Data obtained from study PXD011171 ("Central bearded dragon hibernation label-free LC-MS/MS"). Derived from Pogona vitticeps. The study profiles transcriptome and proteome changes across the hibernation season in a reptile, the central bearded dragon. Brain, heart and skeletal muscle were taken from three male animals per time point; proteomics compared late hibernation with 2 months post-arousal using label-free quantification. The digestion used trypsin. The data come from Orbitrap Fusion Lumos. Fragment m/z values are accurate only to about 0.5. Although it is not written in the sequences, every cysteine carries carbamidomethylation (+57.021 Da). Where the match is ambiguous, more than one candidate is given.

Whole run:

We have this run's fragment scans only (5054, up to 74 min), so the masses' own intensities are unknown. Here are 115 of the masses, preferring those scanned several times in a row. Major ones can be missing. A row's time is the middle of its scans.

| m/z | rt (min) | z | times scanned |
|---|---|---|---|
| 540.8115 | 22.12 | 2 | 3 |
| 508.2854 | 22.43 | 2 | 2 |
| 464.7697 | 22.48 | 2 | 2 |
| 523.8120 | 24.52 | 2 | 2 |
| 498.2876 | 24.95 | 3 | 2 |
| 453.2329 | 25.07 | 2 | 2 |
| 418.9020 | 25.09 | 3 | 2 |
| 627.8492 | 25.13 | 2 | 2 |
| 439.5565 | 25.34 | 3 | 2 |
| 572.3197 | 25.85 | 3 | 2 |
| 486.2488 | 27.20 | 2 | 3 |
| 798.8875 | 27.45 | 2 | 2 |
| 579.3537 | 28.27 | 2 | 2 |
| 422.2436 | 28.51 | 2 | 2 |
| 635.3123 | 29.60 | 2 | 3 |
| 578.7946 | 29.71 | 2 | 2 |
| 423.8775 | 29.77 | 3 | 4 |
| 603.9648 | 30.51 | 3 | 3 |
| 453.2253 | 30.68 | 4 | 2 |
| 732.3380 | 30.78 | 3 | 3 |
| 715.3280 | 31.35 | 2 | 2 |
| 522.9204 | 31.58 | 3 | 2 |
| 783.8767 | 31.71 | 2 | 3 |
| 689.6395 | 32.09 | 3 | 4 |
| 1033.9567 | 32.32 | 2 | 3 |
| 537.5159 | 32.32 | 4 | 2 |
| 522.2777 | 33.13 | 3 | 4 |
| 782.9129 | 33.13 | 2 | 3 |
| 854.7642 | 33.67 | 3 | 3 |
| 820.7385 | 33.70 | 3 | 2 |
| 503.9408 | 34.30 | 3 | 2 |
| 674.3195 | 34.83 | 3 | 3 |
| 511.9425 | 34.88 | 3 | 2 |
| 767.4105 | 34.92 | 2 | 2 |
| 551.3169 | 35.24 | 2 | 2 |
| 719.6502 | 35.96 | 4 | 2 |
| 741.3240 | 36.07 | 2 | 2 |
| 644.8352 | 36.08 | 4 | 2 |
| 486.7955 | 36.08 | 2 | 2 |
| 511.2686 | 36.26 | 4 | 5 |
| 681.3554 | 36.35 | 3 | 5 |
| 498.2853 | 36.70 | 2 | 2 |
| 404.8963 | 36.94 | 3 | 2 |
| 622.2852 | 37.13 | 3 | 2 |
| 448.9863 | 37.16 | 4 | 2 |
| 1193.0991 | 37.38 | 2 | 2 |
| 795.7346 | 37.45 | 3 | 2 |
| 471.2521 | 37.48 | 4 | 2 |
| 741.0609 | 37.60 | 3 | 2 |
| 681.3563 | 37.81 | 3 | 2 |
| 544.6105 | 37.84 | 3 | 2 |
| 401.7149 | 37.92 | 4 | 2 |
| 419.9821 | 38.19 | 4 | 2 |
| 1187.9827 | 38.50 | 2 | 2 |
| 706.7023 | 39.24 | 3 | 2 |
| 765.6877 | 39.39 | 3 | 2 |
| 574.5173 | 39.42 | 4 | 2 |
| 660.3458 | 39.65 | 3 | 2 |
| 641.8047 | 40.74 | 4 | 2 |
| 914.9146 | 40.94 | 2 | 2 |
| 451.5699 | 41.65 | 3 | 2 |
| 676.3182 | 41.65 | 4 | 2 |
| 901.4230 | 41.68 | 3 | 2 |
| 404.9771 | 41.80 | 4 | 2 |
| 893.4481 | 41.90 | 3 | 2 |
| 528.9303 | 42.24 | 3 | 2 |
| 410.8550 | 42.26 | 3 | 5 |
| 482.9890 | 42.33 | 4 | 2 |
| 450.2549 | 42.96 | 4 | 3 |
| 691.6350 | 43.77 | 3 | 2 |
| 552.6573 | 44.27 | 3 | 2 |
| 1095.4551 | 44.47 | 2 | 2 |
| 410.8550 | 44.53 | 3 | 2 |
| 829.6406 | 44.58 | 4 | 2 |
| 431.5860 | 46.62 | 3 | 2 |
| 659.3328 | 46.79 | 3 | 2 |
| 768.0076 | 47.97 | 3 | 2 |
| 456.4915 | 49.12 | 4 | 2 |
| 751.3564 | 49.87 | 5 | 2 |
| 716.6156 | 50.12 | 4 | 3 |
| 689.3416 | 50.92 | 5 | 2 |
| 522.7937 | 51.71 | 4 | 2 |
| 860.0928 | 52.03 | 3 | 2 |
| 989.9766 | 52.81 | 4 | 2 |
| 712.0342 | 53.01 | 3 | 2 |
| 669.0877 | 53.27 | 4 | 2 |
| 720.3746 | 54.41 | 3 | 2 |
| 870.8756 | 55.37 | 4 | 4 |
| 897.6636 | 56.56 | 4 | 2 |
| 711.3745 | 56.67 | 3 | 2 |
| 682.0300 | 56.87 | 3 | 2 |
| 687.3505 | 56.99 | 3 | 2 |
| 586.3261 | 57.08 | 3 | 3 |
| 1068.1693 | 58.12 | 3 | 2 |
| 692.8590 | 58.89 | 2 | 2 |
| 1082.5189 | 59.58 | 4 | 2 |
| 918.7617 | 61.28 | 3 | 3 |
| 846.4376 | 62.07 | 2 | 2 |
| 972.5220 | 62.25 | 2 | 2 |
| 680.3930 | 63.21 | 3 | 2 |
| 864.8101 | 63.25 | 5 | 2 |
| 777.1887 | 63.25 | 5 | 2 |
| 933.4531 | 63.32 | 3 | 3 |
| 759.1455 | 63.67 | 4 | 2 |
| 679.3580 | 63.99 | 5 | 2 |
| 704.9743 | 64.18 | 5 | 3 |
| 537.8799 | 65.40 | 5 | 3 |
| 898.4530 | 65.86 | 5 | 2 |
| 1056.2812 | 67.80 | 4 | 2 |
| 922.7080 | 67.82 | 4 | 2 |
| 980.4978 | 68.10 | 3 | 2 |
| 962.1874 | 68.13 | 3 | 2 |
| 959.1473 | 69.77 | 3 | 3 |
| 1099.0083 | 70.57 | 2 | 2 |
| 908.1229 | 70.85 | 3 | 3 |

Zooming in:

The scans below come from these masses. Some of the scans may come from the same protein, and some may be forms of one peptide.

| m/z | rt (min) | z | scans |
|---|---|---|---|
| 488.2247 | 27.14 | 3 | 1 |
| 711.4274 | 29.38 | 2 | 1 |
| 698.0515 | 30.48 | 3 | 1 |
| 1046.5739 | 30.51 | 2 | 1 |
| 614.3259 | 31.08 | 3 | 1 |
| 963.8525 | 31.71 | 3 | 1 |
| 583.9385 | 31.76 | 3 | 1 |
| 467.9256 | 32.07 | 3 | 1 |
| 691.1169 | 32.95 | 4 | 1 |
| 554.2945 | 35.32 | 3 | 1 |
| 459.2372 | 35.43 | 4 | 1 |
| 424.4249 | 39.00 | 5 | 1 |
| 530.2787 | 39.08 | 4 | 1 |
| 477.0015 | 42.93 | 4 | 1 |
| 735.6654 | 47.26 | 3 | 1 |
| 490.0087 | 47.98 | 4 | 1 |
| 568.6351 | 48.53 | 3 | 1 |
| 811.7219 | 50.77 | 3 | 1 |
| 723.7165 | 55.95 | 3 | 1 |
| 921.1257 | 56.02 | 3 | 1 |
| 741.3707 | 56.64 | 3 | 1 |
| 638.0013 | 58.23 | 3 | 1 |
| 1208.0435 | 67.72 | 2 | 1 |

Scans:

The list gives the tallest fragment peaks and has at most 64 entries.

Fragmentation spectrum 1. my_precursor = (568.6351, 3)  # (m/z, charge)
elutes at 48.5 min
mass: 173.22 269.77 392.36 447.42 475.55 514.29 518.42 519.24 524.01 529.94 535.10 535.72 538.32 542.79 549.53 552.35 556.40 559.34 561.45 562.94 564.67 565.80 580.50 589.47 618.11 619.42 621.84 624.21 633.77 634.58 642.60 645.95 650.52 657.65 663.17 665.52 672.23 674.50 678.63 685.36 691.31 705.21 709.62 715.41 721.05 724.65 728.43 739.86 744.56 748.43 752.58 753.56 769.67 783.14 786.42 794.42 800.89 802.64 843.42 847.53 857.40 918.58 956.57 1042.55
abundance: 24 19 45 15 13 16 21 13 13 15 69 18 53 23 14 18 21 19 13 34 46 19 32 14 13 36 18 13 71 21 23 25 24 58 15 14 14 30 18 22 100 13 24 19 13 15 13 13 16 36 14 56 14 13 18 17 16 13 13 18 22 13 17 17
Fragment assignments: 447.42: y4; 518.42: y5; 619.42: y6; 748.43: y7; 847.53: y8; 918.58: y9; 645.95: y13(2+); 674.50: y14(2+); 753.56: y16(2+); 535.10: y17(3+); 715.41: b8; 786.42: b9; 857.40: b10; 956.57: b11; 562.94: precursor-18(3+)
Sequence: TPGTGSLTAAVETASGRK - 99%
Source protein: Chronophin (PDXP, A0A6J0TBA1)

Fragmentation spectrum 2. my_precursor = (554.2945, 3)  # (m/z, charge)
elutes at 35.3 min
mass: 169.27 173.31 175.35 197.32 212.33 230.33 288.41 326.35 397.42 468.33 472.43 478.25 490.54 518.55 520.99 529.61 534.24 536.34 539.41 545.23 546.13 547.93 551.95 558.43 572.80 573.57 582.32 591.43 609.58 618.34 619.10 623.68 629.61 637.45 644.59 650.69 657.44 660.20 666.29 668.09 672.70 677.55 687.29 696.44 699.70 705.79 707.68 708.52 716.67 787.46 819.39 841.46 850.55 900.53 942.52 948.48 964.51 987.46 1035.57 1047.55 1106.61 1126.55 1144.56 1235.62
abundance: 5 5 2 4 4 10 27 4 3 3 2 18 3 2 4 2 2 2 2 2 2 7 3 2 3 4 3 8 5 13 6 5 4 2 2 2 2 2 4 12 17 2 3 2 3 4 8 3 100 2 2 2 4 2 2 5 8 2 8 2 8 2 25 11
Fragment assignments: 288.41: y2; 591.43: y5; 850.55: y7; 964.51: y8; 1035.57: y9; 1106.61: y10; 1235.62: y11; 618.34: y11(2+); 668.09: y12(2+); 716.67: y13(2+); 478.25: y13(3+); 230.33: b2; 942.52: b9
Sequence: TKPVEAANMKTSDIR - 99%
Source protein: Src substrate cortactin isoform X1 (CTTN, A0ABM5F9F7)

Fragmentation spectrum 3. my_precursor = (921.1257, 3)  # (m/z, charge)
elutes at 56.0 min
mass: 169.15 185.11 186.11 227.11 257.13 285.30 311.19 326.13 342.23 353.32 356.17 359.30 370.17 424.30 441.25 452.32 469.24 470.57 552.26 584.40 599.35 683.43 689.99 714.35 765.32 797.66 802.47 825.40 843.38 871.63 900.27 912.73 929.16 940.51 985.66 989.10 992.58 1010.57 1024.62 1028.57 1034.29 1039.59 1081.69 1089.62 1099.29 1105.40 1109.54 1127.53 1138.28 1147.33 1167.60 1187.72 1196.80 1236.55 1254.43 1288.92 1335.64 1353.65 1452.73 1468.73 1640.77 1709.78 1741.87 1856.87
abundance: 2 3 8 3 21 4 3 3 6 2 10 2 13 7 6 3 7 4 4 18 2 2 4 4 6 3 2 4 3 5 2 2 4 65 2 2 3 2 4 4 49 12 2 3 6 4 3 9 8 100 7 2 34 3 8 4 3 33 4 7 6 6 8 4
Fragment assignments: 359.30: y3; 584.40: y5; 683.43: y6; 843.38: y7; 940.51: y8; 1039.59: y9; 1167.60: y10; 1353.65: y11; 1468.73: y12; 1640.77: y14; 1741.87: y15; 871.63: y15(2+); 1856.87: y16; 929.16: y16(2+); 985.66: y17(2+); 1034.29: y18(2+); 1147.33: y20(2+); 1196.80: y21(2+); 1288.92: y23(2+); 186.11: b2; 257.13: b3; 370.17: b4; 825.40: y7-18; 1335.64: y11-18; 1187.72: y21-18(2+); 169.15: b2-17; 452.32: b5-17; 1236.55: b23-18(2+); 441.25: a5; 992.58: a10; 1138.28: b21(2+) or y20-18(2+)
Sequence: GQAIVPEPLDTGDDWQVPCVPKSPR - 99%
Source protein: cGMP-dependent protein kinase (LOC110087006, A0A6J0V0B3)

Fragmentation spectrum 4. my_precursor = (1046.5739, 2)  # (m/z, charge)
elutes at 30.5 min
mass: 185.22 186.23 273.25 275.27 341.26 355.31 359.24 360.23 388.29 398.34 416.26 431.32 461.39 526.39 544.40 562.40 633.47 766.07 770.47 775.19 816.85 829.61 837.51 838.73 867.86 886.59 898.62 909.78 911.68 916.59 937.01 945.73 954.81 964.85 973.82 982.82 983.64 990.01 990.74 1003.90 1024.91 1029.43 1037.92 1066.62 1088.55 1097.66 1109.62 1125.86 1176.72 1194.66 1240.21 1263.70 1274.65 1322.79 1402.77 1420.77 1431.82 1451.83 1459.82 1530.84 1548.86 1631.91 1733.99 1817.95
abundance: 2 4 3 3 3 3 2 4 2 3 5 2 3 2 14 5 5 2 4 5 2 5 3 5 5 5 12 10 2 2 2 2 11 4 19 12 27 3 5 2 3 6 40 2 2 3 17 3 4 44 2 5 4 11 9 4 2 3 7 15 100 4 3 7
Fragment assignments: 275.27: y2; 461.39: y4; 562.40: y5; 633.47: y6; 829.61: y8; 886.59: y9; 983.64: y10; 1097.66: y11; 1194.66: y12; 1322.79: y13; 1451.83: y14; 1548.86: y15; 775.19: y15(2+); 1733.99: y17; 954.81: y19(2+); 990.01: y20(2+); 185.22: b2; 359.24: b4; 416.26: b5; 544.40: b6; 770.47: b8; 898.62: b9; 1109.62: b11; 1263.70: b13; 1459.82: b15; 1530.84: b16; 1631.91: b17; 1817.95: b19; 909.78: b19(2+); 973.82: b20(2+); 1176.72: y12-18; 341.26: b4-18; 398.34: b5-18; 526.39: b6-18; 388.29: a5; 1431.82: a15; 1037.92: precursor-18(2+)
Sequence: IASSGKPEKPNPGPVATGEKK - 99%
Source protein: Cell cycle exit and neuronal differentiation protein 1 (CEND1, A0ABM5F8I4)

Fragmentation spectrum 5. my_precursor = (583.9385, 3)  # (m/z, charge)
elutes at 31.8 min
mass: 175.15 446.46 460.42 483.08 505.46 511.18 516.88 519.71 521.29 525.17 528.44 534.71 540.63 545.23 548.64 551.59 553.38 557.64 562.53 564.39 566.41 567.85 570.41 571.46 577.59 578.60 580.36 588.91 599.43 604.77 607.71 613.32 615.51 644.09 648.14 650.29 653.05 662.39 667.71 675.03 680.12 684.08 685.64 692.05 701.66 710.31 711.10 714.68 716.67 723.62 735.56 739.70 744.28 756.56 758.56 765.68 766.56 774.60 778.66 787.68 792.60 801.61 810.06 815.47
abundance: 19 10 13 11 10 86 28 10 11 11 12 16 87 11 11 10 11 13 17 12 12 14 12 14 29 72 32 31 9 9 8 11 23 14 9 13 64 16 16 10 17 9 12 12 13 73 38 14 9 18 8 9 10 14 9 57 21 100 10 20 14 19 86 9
Fragment assignments: 175.15: y1; 662.39: y5; 460.42: y7(2+); 588.91: y9(2+); 653.05: y10(2+); 710.31: y11(2+); 774.60: y12(2+); 810.06: y13(2+); 540.63: y13(3+)
Sequence: MAQDKQEQEEARMR - 99%
Source protein: Src substrate cortactin isoform X1 (CTTN, A0ABM5F9F7)

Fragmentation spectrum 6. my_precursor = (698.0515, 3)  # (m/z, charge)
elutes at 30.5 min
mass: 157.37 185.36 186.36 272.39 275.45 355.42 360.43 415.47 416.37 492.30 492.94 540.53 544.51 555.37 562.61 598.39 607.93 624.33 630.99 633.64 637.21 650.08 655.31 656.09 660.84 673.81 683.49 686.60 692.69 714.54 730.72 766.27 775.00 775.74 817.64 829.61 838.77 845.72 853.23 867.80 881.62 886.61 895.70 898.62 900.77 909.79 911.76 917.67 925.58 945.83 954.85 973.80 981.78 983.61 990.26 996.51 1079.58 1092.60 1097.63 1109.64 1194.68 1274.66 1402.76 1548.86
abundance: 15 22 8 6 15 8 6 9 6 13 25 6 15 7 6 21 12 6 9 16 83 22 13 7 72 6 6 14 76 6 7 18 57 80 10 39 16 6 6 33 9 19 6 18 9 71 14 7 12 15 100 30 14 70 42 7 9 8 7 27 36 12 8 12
The same neutral mass as scan 4, in a different charge state and at about the same time. The peaks in common include that scan's y9, y10, y11, y12, y15, y15(2+), y19(2+) and y20(2+).
Fragment assignments: 275.45: y2; 562.61: y5; 633.64: y6; 829.61: y8; 415.47: y8(2+); 886.61: y9; 983.61: y10; 492.30: y10(2+); 1097.63: y11; 1194.68: y12; 1548.86: y15; 775.00: y15(2+); 867.80: y17(2+); 607.93: y18(3+); 954.85: y19(2+); 990.26: y20(2+); 660.84: y20(3+); 185.36: b2; 272.39: b3; 544.51: b6; 898.62: b9; 1109.64: b11; 555.37: b11(2+); 730.72: b15(2+); 909.79: b19(2+); 973.80: b20(2+); 714.54: y7-18; 540.53: y11-18(2+); 945.83: y19-18(2+); 881.62: b9-17; 1092.60: b11-17; 900.77: b19-18(2+); 157.37: a2; 766.27: b16(2+) or y15-18(2+)
Sequence: IASSGKPEKPNPGPVATGEKK - 99%
Source protein: Cell cycle exit and neuronal differentiation protein 1 (CEND1, A0ABM5F8I4)

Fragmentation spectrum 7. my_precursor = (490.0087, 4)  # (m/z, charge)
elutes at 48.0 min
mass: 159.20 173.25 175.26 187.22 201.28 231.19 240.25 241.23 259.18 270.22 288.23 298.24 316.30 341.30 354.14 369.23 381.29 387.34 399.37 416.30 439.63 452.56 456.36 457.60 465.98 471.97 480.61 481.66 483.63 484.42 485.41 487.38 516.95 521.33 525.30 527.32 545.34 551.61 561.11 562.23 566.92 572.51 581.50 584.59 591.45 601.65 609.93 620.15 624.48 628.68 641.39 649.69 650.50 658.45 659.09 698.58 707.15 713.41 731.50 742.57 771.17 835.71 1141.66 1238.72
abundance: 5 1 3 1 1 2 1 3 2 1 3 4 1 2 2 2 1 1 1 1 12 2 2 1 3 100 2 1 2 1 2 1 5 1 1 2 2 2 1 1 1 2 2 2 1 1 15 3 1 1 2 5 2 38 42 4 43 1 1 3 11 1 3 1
Fragment assignments: 175.26: y1; 516.95: y8(2+); 609.93: y10(2+); 658.45: y11(2+); 439.63: y11(3+); 707.15: y12(2+); 471.97: y12(3+); 742.57: y13(2+); 771.17: y14(2+); 159.20: b2; 288.23: b3; 545.34: b6; 649.69: y11-18(2+); 527.32: b6-18
Sequence: SAEEGAPPGEERLFALKR - 99%
Source protein: cGMP-dependent protein kinase (LOC110087006, A0A6J0V0B3)

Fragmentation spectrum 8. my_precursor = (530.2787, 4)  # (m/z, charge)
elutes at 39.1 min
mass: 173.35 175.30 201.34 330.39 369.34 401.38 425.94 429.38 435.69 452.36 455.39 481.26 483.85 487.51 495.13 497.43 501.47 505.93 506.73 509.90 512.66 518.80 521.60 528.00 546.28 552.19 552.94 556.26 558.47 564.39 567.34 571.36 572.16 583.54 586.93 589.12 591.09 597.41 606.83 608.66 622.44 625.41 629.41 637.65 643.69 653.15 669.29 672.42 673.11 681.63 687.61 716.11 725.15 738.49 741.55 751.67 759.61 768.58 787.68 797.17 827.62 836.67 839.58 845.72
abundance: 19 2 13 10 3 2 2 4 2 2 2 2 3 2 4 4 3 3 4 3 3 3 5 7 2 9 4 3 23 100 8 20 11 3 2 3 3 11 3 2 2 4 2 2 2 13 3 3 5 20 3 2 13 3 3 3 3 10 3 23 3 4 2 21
Fragment assignments: 175.30: y1; 369.34: y3; 497.43: y4; 625.41: y5; 839.58: y7; 571.36: y10(2+); 653.15: y11(2+); 681.63: y12(2+); 725.15: y13(2+); 768.58: y14(2+); 797.17: y15(2+); 845.72: y16(2+); 564.39: y16(3+); 201.34: b2; 330.39: b3; 429.38: b4; 583.54: b6; 567.34: b12-18(2+); 173.35: a2; 597.41: y17(3+) or b18-18(3+)
Sequence: SLEVPGSSGYSSQTIKKGHR - 99%
Source protein: 26S proteasome non-ATPase regulatory subunit 4 (LOC110081456, A0ABM5F4V0)

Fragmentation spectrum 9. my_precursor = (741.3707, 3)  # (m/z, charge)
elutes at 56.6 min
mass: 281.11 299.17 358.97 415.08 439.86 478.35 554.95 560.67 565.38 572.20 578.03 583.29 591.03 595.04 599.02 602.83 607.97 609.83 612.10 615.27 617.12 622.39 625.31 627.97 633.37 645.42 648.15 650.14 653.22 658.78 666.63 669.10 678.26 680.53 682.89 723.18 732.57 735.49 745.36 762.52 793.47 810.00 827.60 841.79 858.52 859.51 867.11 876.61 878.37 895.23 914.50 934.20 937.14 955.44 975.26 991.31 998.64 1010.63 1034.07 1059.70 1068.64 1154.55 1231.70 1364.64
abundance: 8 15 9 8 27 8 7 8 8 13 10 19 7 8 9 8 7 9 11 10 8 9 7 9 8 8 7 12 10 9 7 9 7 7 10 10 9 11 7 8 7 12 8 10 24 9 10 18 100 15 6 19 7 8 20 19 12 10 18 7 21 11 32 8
Fragment assignments: 653.22: y5; 878.37: y7; 439.86: y7(2+); 991.31: y8; 1154.55: y9; 578.03: y9(2+); 1364.64: y11; 682.89: y11(2+); 745.36: b7; 858.52: b8; 955.44: b9; 478.35: b9(2+); 1068.64: b10; 1231.70: b11; 625.31: y10-18(2+); 735.49: precursor-18(3+); 859.51: b8 isotope
Sequence: FKPGDTVIPLYIPQCGECK - 90%
Source protein: S-(hydroxymethyl)glutathione dehydrogenase (LOC110083974, A0A6J0UCX9)

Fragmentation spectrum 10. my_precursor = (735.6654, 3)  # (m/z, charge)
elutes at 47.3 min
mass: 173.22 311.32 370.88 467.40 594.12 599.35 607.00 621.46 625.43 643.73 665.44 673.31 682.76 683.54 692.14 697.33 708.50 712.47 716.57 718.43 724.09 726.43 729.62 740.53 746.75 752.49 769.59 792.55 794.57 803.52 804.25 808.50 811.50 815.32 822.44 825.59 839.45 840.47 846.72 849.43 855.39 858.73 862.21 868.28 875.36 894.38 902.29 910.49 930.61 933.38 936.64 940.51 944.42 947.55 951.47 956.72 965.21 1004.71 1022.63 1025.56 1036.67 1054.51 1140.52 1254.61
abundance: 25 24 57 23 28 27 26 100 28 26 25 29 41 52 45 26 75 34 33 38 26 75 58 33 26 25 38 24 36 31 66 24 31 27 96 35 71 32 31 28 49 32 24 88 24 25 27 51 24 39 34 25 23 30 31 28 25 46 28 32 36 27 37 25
Fragment assignments: 621.46: y5; 708.50: y6; 822.44: y7; 951.47: y8; 740.53: y13(2+); 726.43: b6; 839.45: b7; 910.49: b8; 1025.56: b9; 1140.52: b10; 1254.61: b11; 692.14: b12(2+); 173.22: a2; 311.32: y5(2+) or b3-18; 729.62: precursor-18(3+); 840.47: b7 isotope
Sequence: SIQHMELADDNENSPTFTR - 99%
Source protein: Brain-enriched guanylate kinase-associated protein isoform X1 (BEGAIN, A0ABM5FBJ7)

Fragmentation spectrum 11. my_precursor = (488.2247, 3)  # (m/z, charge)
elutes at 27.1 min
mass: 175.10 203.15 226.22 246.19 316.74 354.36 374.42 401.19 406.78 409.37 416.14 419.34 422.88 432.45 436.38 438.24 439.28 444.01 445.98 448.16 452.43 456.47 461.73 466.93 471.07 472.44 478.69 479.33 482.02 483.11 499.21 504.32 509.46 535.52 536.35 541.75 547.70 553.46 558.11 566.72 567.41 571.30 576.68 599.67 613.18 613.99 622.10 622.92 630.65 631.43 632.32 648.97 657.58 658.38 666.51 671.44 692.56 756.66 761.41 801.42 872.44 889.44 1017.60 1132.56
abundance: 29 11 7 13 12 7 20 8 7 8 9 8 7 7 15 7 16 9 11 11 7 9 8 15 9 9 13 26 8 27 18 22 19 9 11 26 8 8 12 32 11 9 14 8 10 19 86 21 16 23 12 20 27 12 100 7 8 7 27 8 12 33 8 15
Against scan 5, the neutral mass is about 287.14 Da lighter. Shifted by that mass, divided by the ion's charge: that scan's y7(2+) to 316.74 (y5(2+) here), y10(2+) to 509.46 (y8(2+) here), y11(2+) to 566.72 (y9(2+) here), y13(2+) to 666.51 (y11(2+) here).
Fragment assignments: 246.19: y2; 504.32: y4; 632.32: y5; 316.74: y5(2+); 761.41: y6; 889.44: y7; 1017.60: y8; 509.46: y8(2+); 1132.56: y9; 566.72: y9(2+); 666.51: y11(2+); 203.15: b2; 416.14: b7(2+); 872.44: y7-17; 436.38: y7-18(2+); 622.10: y10-18(2+); 175.10: y1 or a2
Sequence: MAQDKQEQEEAR - 99%
Source protein: Src substrate cortactin isoform X1 (CTTN, A0ABM5F9F7)

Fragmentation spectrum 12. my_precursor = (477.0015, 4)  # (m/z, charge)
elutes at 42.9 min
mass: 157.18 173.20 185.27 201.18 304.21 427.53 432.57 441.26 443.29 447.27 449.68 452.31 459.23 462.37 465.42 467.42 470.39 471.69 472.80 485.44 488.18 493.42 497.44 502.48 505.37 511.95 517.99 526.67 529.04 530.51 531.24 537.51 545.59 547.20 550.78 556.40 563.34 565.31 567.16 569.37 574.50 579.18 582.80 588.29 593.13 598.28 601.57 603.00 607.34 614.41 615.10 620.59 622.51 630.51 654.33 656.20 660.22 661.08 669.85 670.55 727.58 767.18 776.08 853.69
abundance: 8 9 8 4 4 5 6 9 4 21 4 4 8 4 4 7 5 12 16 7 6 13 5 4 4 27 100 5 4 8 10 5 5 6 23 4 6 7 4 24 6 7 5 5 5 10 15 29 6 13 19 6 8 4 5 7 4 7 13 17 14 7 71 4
Fragment assignments: 304.21: y2; 493.42: y8(2+); 669.85: y11(2+); 447.27: y11(3+); 727.58: y12(2+); 776.08: y13(2+); 517.99: y13(3+); 598.28: y16(3+); 185.27: b2; 452.31: b5; 157.18: a2 or y1-18; 550.78: y9(2+) or y14(3+); 601.57: y10(2+) or b12-18(2+); 472.80: precursor-18(4+)
Sequence: LAAVPDHTDVSLRPEER - 98%
Source protein: AMSH-like protease isoform X1 (STAMBPL1, A0A6J0UCQ3)

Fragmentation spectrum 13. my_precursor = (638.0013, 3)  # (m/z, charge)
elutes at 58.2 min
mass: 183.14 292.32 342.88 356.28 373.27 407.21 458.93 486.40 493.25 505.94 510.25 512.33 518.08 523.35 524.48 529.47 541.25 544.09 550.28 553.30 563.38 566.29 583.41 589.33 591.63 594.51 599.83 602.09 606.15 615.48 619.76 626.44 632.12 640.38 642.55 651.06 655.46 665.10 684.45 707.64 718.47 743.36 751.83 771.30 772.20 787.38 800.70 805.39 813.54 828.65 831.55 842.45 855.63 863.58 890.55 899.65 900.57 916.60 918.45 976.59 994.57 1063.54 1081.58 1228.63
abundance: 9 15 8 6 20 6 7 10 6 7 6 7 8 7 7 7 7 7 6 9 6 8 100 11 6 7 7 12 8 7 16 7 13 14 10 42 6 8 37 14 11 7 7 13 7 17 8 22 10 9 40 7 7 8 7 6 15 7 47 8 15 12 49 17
Fragment assignments: 373.27: y3; 486.40: y4; 583.41: y5; 292.32: y5(2+); 684.45: y6; 342.88: y6(2+); 831.55: y7; 994.57: y8; 589.33: b5; 718.47: b6; 805.39: b7; 918.45: b8; 1081.58: b9; 541.25: b9(2+); 1228.63: b10; 356.28: y3-17; 566.29: y5-17; 813.54: y7-18; 976.59: y8-18; 787.38: b7-18; 900.57: b8-18; 1063.54: b9-18; 632.12: precursor-18(3+)
Sequence: KMESLESLYFTPIPTR - 99%
Source protein: Nuclear mitotic apparatus protein 1 isoform X1 (NUMA1, A0ABM5FVN3)

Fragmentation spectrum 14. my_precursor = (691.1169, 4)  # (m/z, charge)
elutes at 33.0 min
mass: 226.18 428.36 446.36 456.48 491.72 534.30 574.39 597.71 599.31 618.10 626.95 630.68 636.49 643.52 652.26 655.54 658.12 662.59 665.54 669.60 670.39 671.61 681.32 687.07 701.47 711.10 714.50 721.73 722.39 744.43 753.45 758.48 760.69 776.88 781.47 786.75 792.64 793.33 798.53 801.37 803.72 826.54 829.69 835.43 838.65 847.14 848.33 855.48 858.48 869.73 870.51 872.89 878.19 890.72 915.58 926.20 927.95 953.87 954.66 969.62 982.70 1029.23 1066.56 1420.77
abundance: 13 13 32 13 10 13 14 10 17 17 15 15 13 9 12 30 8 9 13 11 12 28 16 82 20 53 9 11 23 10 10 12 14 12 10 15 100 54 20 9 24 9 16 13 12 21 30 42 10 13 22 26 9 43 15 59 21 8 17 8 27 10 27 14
Fragment assignments: 701.47: y7; 758.48: y8; 855.48: y9; 428.36: y9(2+); 969.62: y10; 1066.56: y11; 1420.77: y14; 711.10: y14(2+); 803.72: y16(2+); 847.14: y17(2+); 890.72: y18(2+); 926.20: y19(2+); 792.64: y24(3+); 835.43: y25(3+); 599.31: b6; 670.39: b7; 798.53: b8; 456.48: b9(2+); 491.72: b10(2+); 671.61: b14(2+); 848.33: b17(2+); 652.26: b7-18; 781.47: b8-17; 662.59: y13(2+) or b14-18(2+); 982.70: y20(2+) or b10
Sequence: SGNKPDAKIASSGKPEKPNPGPVATGEK - 99%
Source protein: Cell cycle exit and neuronal differentiation protein 1 (CEND1, A0ABM5F8I4)

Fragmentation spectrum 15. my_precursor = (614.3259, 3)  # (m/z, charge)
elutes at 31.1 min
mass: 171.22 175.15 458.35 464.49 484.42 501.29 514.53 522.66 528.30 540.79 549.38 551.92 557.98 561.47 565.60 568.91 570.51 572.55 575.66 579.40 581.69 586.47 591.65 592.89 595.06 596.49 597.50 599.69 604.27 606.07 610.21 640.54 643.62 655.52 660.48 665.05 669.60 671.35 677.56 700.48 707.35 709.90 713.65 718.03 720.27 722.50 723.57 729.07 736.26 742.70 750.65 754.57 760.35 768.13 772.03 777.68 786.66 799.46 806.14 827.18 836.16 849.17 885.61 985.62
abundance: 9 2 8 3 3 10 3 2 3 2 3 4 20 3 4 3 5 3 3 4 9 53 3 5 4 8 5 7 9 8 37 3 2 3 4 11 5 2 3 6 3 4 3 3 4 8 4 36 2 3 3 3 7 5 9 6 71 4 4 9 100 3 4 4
Fragment assignments: 665.05: y12(2+); 729.07: y14(2+); 786.66: y15(2+); 836.16: y16(2+); 885.61: y17(2+); 171.22: b2; 799.46: b9; 586.47: b12(2+); 827.18: y16-18(2+)
Sequence: AVVDGASQADTRRPAAQK - 98%
Source protein: 26S proteasome non-ATPase regulatory subunit 4 (LOC110081456, A0ABM5F4V0)

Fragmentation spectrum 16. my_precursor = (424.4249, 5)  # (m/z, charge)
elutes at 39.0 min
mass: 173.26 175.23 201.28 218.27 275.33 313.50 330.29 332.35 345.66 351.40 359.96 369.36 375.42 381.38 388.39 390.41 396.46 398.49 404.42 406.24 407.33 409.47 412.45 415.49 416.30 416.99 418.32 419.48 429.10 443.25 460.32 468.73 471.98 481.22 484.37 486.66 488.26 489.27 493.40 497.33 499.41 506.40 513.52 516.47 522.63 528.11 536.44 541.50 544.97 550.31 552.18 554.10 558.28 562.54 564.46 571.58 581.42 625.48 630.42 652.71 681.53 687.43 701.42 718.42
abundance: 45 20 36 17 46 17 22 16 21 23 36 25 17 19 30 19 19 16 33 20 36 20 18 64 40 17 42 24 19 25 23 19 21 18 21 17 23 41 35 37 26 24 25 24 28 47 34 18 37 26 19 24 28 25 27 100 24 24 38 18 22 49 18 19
Same neutral mass as scan 8, in a different charge state and at about the same time. The peaks in common include scan 8's b2, b3, y1, y3, y4, y5, y10(2+) and y12(2+).
Fragment assignments: 175.23: y1; 369.36: y3; 497.33: y4; 625.48: y5; 528.11: y9(2+); 571.58: y10(2+); 681.53: y12(2+); 201.28: b2; 330.29: b3; 489.27: b10(2+); 173.26: a2
Sequence: SLEVPGSSGYSSQTIKKGHR - 99%
Source protein: 26S proteasome non-ATPase regulatory subunit 4 (LOC110081456, A0ABM5F4V0)

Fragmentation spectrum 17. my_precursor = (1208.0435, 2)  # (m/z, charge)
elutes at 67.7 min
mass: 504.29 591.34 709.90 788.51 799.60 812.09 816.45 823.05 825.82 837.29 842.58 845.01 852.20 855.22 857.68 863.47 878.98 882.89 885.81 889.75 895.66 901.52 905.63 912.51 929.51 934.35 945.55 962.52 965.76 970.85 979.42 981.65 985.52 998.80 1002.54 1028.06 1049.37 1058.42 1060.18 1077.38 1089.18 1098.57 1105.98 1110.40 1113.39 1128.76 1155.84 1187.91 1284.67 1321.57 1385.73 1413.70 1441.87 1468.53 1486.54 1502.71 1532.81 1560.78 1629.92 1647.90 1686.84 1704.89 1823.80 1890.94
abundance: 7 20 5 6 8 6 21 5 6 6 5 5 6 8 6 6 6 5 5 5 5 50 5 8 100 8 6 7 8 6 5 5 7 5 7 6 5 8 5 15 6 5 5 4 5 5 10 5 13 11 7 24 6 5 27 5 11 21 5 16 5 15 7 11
Fragment assignments: 855.22: y7; 1002.54: y8; 1486.54: y12; 504.29: b4; 591.34: b5; 816.45: b7; 929.51: b8; 1284.67: b11; 1413.70: b12; 1560.78: b13; 1647.90: b14; 1704.89: b15; 1890.94: b16; 837.29: y7-18; 1113.39: y9-18; 1468.53: y12-18; 912.51: b8-17; 1629.92: b14-18; 1686.84: b15-18; 788.51: a7; 901.52: a8; 1385.73: a12; 1532.81: a13
Sequence: RFSLSPQLPEEEFSGWDEDF - 99%
Source protein: cGMP-dependent protein kinase (LOC110087006, A0A6J0V0B3)

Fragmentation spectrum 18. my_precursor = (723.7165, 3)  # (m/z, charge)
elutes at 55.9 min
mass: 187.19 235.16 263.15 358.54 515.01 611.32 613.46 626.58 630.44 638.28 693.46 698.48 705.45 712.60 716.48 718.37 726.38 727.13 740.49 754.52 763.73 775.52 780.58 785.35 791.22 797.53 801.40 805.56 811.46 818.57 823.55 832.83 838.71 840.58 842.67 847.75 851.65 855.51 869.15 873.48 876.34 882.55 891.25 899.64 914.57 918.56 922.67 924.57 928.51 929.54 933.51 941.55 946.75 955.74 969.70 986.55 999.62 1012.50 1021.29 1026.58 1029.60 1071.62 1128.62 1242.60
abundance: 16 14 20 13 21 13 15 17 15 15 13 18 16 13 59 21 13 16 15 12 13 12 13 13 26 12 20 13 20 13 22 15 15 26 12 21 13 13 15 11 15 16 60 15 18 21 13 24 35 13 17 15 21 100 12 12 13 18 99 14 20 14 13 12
Against scan 13, this peptide measures about 257.15 Da heavier. Shared peaks include that scan's b6, b7 and b8. Moved by the same mass: scan 13's y3 to 630.44 (y5 here), y5 to 840.58 (y7 here), y6 to 941.55 (y8 here).
Fragment assignments: 630.44: y5; 840.58: y7; 941.55: y8; 626.58: y10(2+); 791.22: y13(2+); 847.75: y14(2+); 891.25: y15(2+); 955.74: y16(2+); 1021.29: y17(2+); 718.37: b6; 805.56: b7; 918.56: b8; 613.46: y5-17; 823.55: y7-17; 924.57: y8-17; 726.38: y12(2+) or y6-17
Sequence: KMESLESLYFTPIPTRTR - 99%
Source protein: Nuclear mitotic apparatus protein 1 isoform X1 (NUMA1, A0ABM5FVN3)

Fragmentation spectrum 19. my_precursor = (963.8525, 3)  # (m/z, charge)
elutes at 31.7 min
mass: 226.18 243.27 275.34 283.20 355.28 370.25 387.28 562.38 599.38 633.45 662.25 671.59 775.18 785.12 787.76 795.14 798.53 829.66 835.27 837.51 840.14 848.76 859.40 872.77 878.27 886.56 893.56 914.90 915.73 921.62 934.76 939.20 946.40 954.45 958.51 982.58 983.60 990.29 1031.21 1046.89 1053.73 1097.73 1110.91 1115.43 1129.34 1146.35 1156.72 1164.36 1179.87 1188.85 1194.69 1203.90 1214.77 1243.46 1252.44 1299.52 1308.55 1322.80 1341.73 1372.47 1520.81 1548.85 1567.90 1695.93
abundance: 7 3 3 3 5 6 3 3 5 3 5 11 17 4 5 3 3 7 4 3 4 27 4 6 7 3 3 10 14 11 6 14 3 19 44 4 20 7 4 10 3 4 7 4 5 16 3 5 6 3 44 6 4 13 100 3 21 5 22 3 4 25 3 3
Relative to scan 14, the neutral mass is about 128.10 Da heavier. Recurring here: scan 14's b6, b8, b14(2+) and b17(2+). Shifted by that mass: scan 14's y8 to 886.56 (y9 here), y9 to 983.60 (y10 here), y10 to 1097.73 (y11 here), y11 to 1194.69 (y12 here), y14 to 1548.85 (y15 here).
Fragment assignments: 275.34: y2; 562.38: y5; 633.45: y6; 886.56: y9; 983.60: y10; 1097.73: y11; 1194.69: y12; 1322.80: y13; 1548.85: y15; 775.18: y15(2+); 990.29: y20(2+); 1046.89: y21(2+); 1110.91: y22(2+); 1146.35: y23(2+); 1203.90: y24(2+); 1252.44: y25(2+); 599.38: b6; 798.53: b8; 982.58: b10; 1156.72: b12; 1341.73: b14; 671.59: b14(2+); 1567.90: b16; 1695.93: b17; 848.76: b17(2+); 1031.21: b21(2+); 1129.34: b23(2+); 1308.55: b27(2+); 1372.47: b28(2+); 370.25: b4-17; 893.56: b9-18; 954.45: y19(2+) or b19(2+); 1243.46: y25-18(2+) or b26(2+)
Sequence: SGNKPDAKIASSGKPEKPNPGPVATGEKK - 99%
Source protein: Cell cycle exit and neuronal differentiation protein 1 (CEND1, A0ABM5F8I4)

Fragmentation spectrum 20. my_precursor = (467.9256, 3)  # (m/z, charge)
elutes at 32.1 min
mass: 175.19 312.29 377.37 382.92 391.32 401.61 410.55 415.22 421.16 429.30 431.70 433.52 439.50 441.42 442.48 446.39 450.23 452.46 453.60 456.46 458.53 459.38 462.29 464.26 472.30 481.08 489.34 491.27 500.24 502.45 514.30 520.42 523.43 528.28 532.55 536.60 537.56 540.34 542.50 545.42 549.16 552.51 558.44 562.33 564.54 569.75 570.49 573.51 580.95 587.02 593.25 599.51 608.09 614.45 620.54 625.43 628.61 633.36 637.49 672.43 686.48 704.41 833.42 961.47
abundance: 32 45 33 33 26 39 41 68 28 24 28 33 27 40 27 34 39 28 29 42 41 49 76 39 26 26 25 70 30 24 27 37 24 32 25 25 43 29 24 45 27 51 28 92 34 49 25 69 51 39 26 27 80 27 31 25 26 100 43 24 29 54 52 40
Fragment assignments: 175.19: y1; 377.37: y3; 491.27: y4; 562.33: y5; 633.36: y6; 704.41: y7; 833.42: y8; 961.47: y9; 481.08: y9(2+); 545.42: y10(2+); 580.95: y11(2+); 637.49: y12(2+); 441.42: b4; 421.16: b8(2+); 456.46: b9(2+); 549.16: b11(2+); 614.45: b12(2+); 472.30: y9-18(2+); 628.61: y12-18(2+); 462.29: precursor-18(3+)
Sequence: KLAKQEAAANAMR - 99%
Source protein: Double-stranded RNA-specific adenosine deaminase isoform X1 (ADAR, A0ABM5F4M8)

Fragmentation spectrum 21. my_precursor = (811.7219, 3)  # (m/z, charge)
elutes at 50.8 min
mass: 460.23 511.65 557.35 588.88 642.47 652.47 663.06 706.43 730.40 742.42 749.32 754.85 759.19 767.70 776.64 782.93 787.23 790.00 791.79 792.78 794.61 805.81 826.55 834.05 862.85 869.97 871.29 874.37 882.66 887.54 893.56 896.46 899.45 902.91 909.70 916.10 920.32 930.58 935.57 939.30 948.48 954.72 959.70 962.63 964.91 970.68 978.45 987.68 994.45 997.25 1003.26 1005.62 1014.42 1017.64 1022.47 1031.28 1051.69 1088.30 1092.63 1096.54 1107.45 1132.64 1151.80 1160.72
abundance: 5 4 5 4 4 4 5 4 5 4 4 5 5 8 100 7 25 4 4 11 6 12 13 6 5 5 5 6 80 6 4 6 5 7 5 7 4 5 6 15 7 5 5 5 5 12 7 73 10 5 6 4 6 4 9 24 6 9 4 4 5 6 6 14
Fragment assignments: 794.61: y7; 893.56: y8; 776.64: y14(2+); 939.30: y17(2+); 987.68: y18(2+); 1031.28: y19(2+); 1160.72: y22(2+); 557.35: b6; 882.66: b9 or y16(2+); 1022.47: y9 or y19-18(2+); 805.81: precursor-18(3+)
Sequence: IGSDSPLPDPETSDEVGTSFRAR - 99%
Source protein: Bcl2-associated agonist of cell death isoform X1 (BAD, A0ABM5F422)

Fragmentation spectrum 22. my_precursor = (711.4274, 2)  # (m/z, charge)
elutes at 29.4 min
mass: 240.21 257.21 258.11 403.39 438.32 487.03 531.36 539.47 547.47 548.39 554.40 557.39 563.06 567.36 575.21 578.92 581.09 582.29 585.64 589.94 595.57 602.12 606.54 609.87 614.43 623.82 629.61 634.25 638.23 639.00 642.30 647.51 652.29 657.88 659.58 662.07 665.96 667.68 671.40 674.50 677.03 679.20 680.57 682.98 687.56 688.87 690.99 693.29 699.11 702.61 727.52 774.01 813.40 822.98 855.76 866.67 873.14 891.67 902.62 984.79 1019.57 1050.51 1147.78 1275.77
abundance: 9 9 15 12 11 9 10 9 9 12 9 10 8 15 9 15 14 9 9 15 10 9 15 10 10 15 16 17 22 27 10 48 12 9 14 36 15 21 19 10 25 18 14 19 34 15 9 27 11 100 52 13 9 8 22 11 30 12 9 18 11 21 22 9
Fragment assignments: none made
Sequence: no confident match

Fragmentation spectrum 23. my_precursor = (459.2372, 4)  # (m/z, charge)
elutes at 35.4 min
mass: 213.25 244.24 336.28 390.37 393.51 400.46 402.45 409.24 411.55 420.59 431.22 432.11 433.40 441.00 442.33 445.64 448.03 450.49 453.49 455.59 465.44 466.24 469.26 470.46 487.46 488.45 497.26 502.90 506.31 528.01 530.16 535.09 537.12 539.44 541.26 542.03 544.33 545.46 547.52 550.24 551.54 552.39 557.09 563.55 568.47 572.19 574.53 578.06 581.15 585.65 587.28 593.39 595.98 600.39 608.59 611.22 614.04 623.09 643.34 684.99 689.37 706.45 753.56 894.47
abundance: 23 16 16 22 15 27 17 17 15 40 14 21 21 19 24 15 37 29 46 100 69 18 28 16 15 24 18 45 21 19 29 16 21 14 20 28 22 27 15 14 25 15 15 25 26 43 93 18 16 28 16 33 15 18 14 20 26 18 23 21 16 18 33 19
Fragment assignments: 465.44: y5; 593.39: y6; 390.37: y8(2+); 894.47: y9; 448.03: y9(2+); 497.26: y10(2+); 684.99: y13(2+); 753.56: y14(2+); 502.90: y14(3+); 574.53: y16(3+); 572.19: b10(2+)
Sequence: LSKHCSQVDSVKGFGGK - 99%
Source protein: Src substrate cortactin isoform X1 (CTTN, A0ABM5F9F7)

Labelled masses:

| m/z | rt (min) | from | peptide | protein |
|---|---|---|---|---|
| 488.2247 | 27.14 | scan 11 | MAQDKQEQEEAR | CTTN |
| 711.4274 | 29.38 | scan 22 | unlabelled | - |
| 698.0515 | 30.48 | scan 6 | IASSGKPEKPNPGPVATGEKK | CEND1 |
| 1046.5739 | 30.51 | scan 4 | IASSGKPEKPNPGPVATGEKK | CEND1 |
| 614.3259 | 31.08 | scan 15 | AVVDGASQADTRRPAAQK | 26S proteasome non-ATPase regulatory subunit 4 (A0ABM5F4V0) |
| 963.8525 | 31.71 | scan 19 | SGNKPDAKIASSGKPEKPNPGPVATGEKK | CEND1 |
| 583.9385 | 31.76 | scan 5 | MAQDKQEQEEARMR | CTTN |
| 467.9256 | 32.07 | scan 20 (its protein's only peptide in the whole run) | KLAKQEAAANAMR | ADAR (rests on one peptide) |
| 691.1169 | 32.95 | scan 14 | SGNKPDAKIASSGKPEKPNPGPVATGEK | CEND1 |
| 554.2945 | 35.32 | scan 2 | TKPVEAANMKTSDIR | CTTN |
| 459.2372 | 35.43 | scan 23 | LSKHCSQVDSVKGFGGK | CTTN |
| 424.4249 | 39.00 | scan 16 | SLEVPGSSGYSSQTIKKGHR | 26S proteasome non-ATPase regulatory subunit 4 (A0ABM5F4V0) |
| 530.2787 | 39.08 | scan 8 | SLEVPGSSGYSSQTIKKGHR | 26S proteasome non-ATPase regulatory subunit 4 (A0ABM5F4V0) |
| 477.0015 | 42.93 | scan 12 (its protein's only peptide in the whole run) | LAAVPDHTDVSLRPEER | STAMBPL1 (rests on one peptide) |
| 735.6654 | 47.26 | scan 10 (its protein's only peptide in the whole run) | SIQHMELADDNENSPTFTR | BEGAIN (rests on one peptide) |
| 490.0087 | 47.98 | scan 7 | SAEEGAPPGEERLFALKR | cGMP-dependent protein kinase (A0A6J0V0B3) |
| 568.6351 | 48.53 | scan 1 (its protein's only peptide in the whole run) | TPGTGSLTAAVETASGRK | PDXP (rests on one peptide) |
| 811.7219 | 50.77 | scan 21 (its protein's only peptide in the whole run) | IGSDSPLPDPETSDEVGTSFRAR | BAD (rests on one peptide) |
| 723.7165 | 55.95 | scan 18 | KMESLESLYFTPIPTRTR | NUMA1 |
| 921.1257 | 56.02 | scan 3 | GQAIVPEPLDTGDDWQVPCVPKSPR | cGMP-dependent protein kinase (A0A6J0V0B3) |
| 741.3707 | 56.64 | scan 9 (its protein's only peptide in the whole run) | FKPGDTVIPLYIPQCGECK | S-(hydroxymethyl)glutathione dehydrogenase (A0A6J0UCX9) (rests on one peptide) |
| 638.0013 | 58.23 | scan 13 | KMESLESLYFTPIPTR | NUMA1 |
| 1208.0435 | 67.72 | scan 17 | RFSLSPQLPEEEFSGWDEDF | cGMP-dependent protein kinase (A0A6J0V0B3) |

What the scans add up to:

- Scans 2, 5, 11 and 23: 4 peptides of Src substrate cortactin isoform X1 (CTTN, A0ABM5F9F7). These scans cover residues 107-123, 336-350 and 376-389 of its 550 residues.
- Scans 3, 7 and 17: 3 peptides of cGMP-dependent protein kinase (LOC110087006, A0A6J0V0B3). These scans cover residues 58-82, 385-402 and 660-679 of its 679 residues.
- Scans 4, 6, 14 and 19: 3 peptides of Cell cycle exit and neuronal differentiation protein 1 (CEND1, A0ABM5F8I4). These scans cover residues 9-37 of its 137 residues.
- Scans 8, 15 and 16: 2 peptides of 26S proteasome non-ATPase regulatory subunit 4 (LOC110081456, A0ABM5F4V0). These scans cover residues 32-51 and 324-341 of its 1008 residues.
- Scans 13 and 18: 2 peptides of Nuclear mitotic apparatus protein 1 isoform X1 (NUMA1, A0ABM5FVN3). These scans cover residues 1794-1811 of its 2167 residues.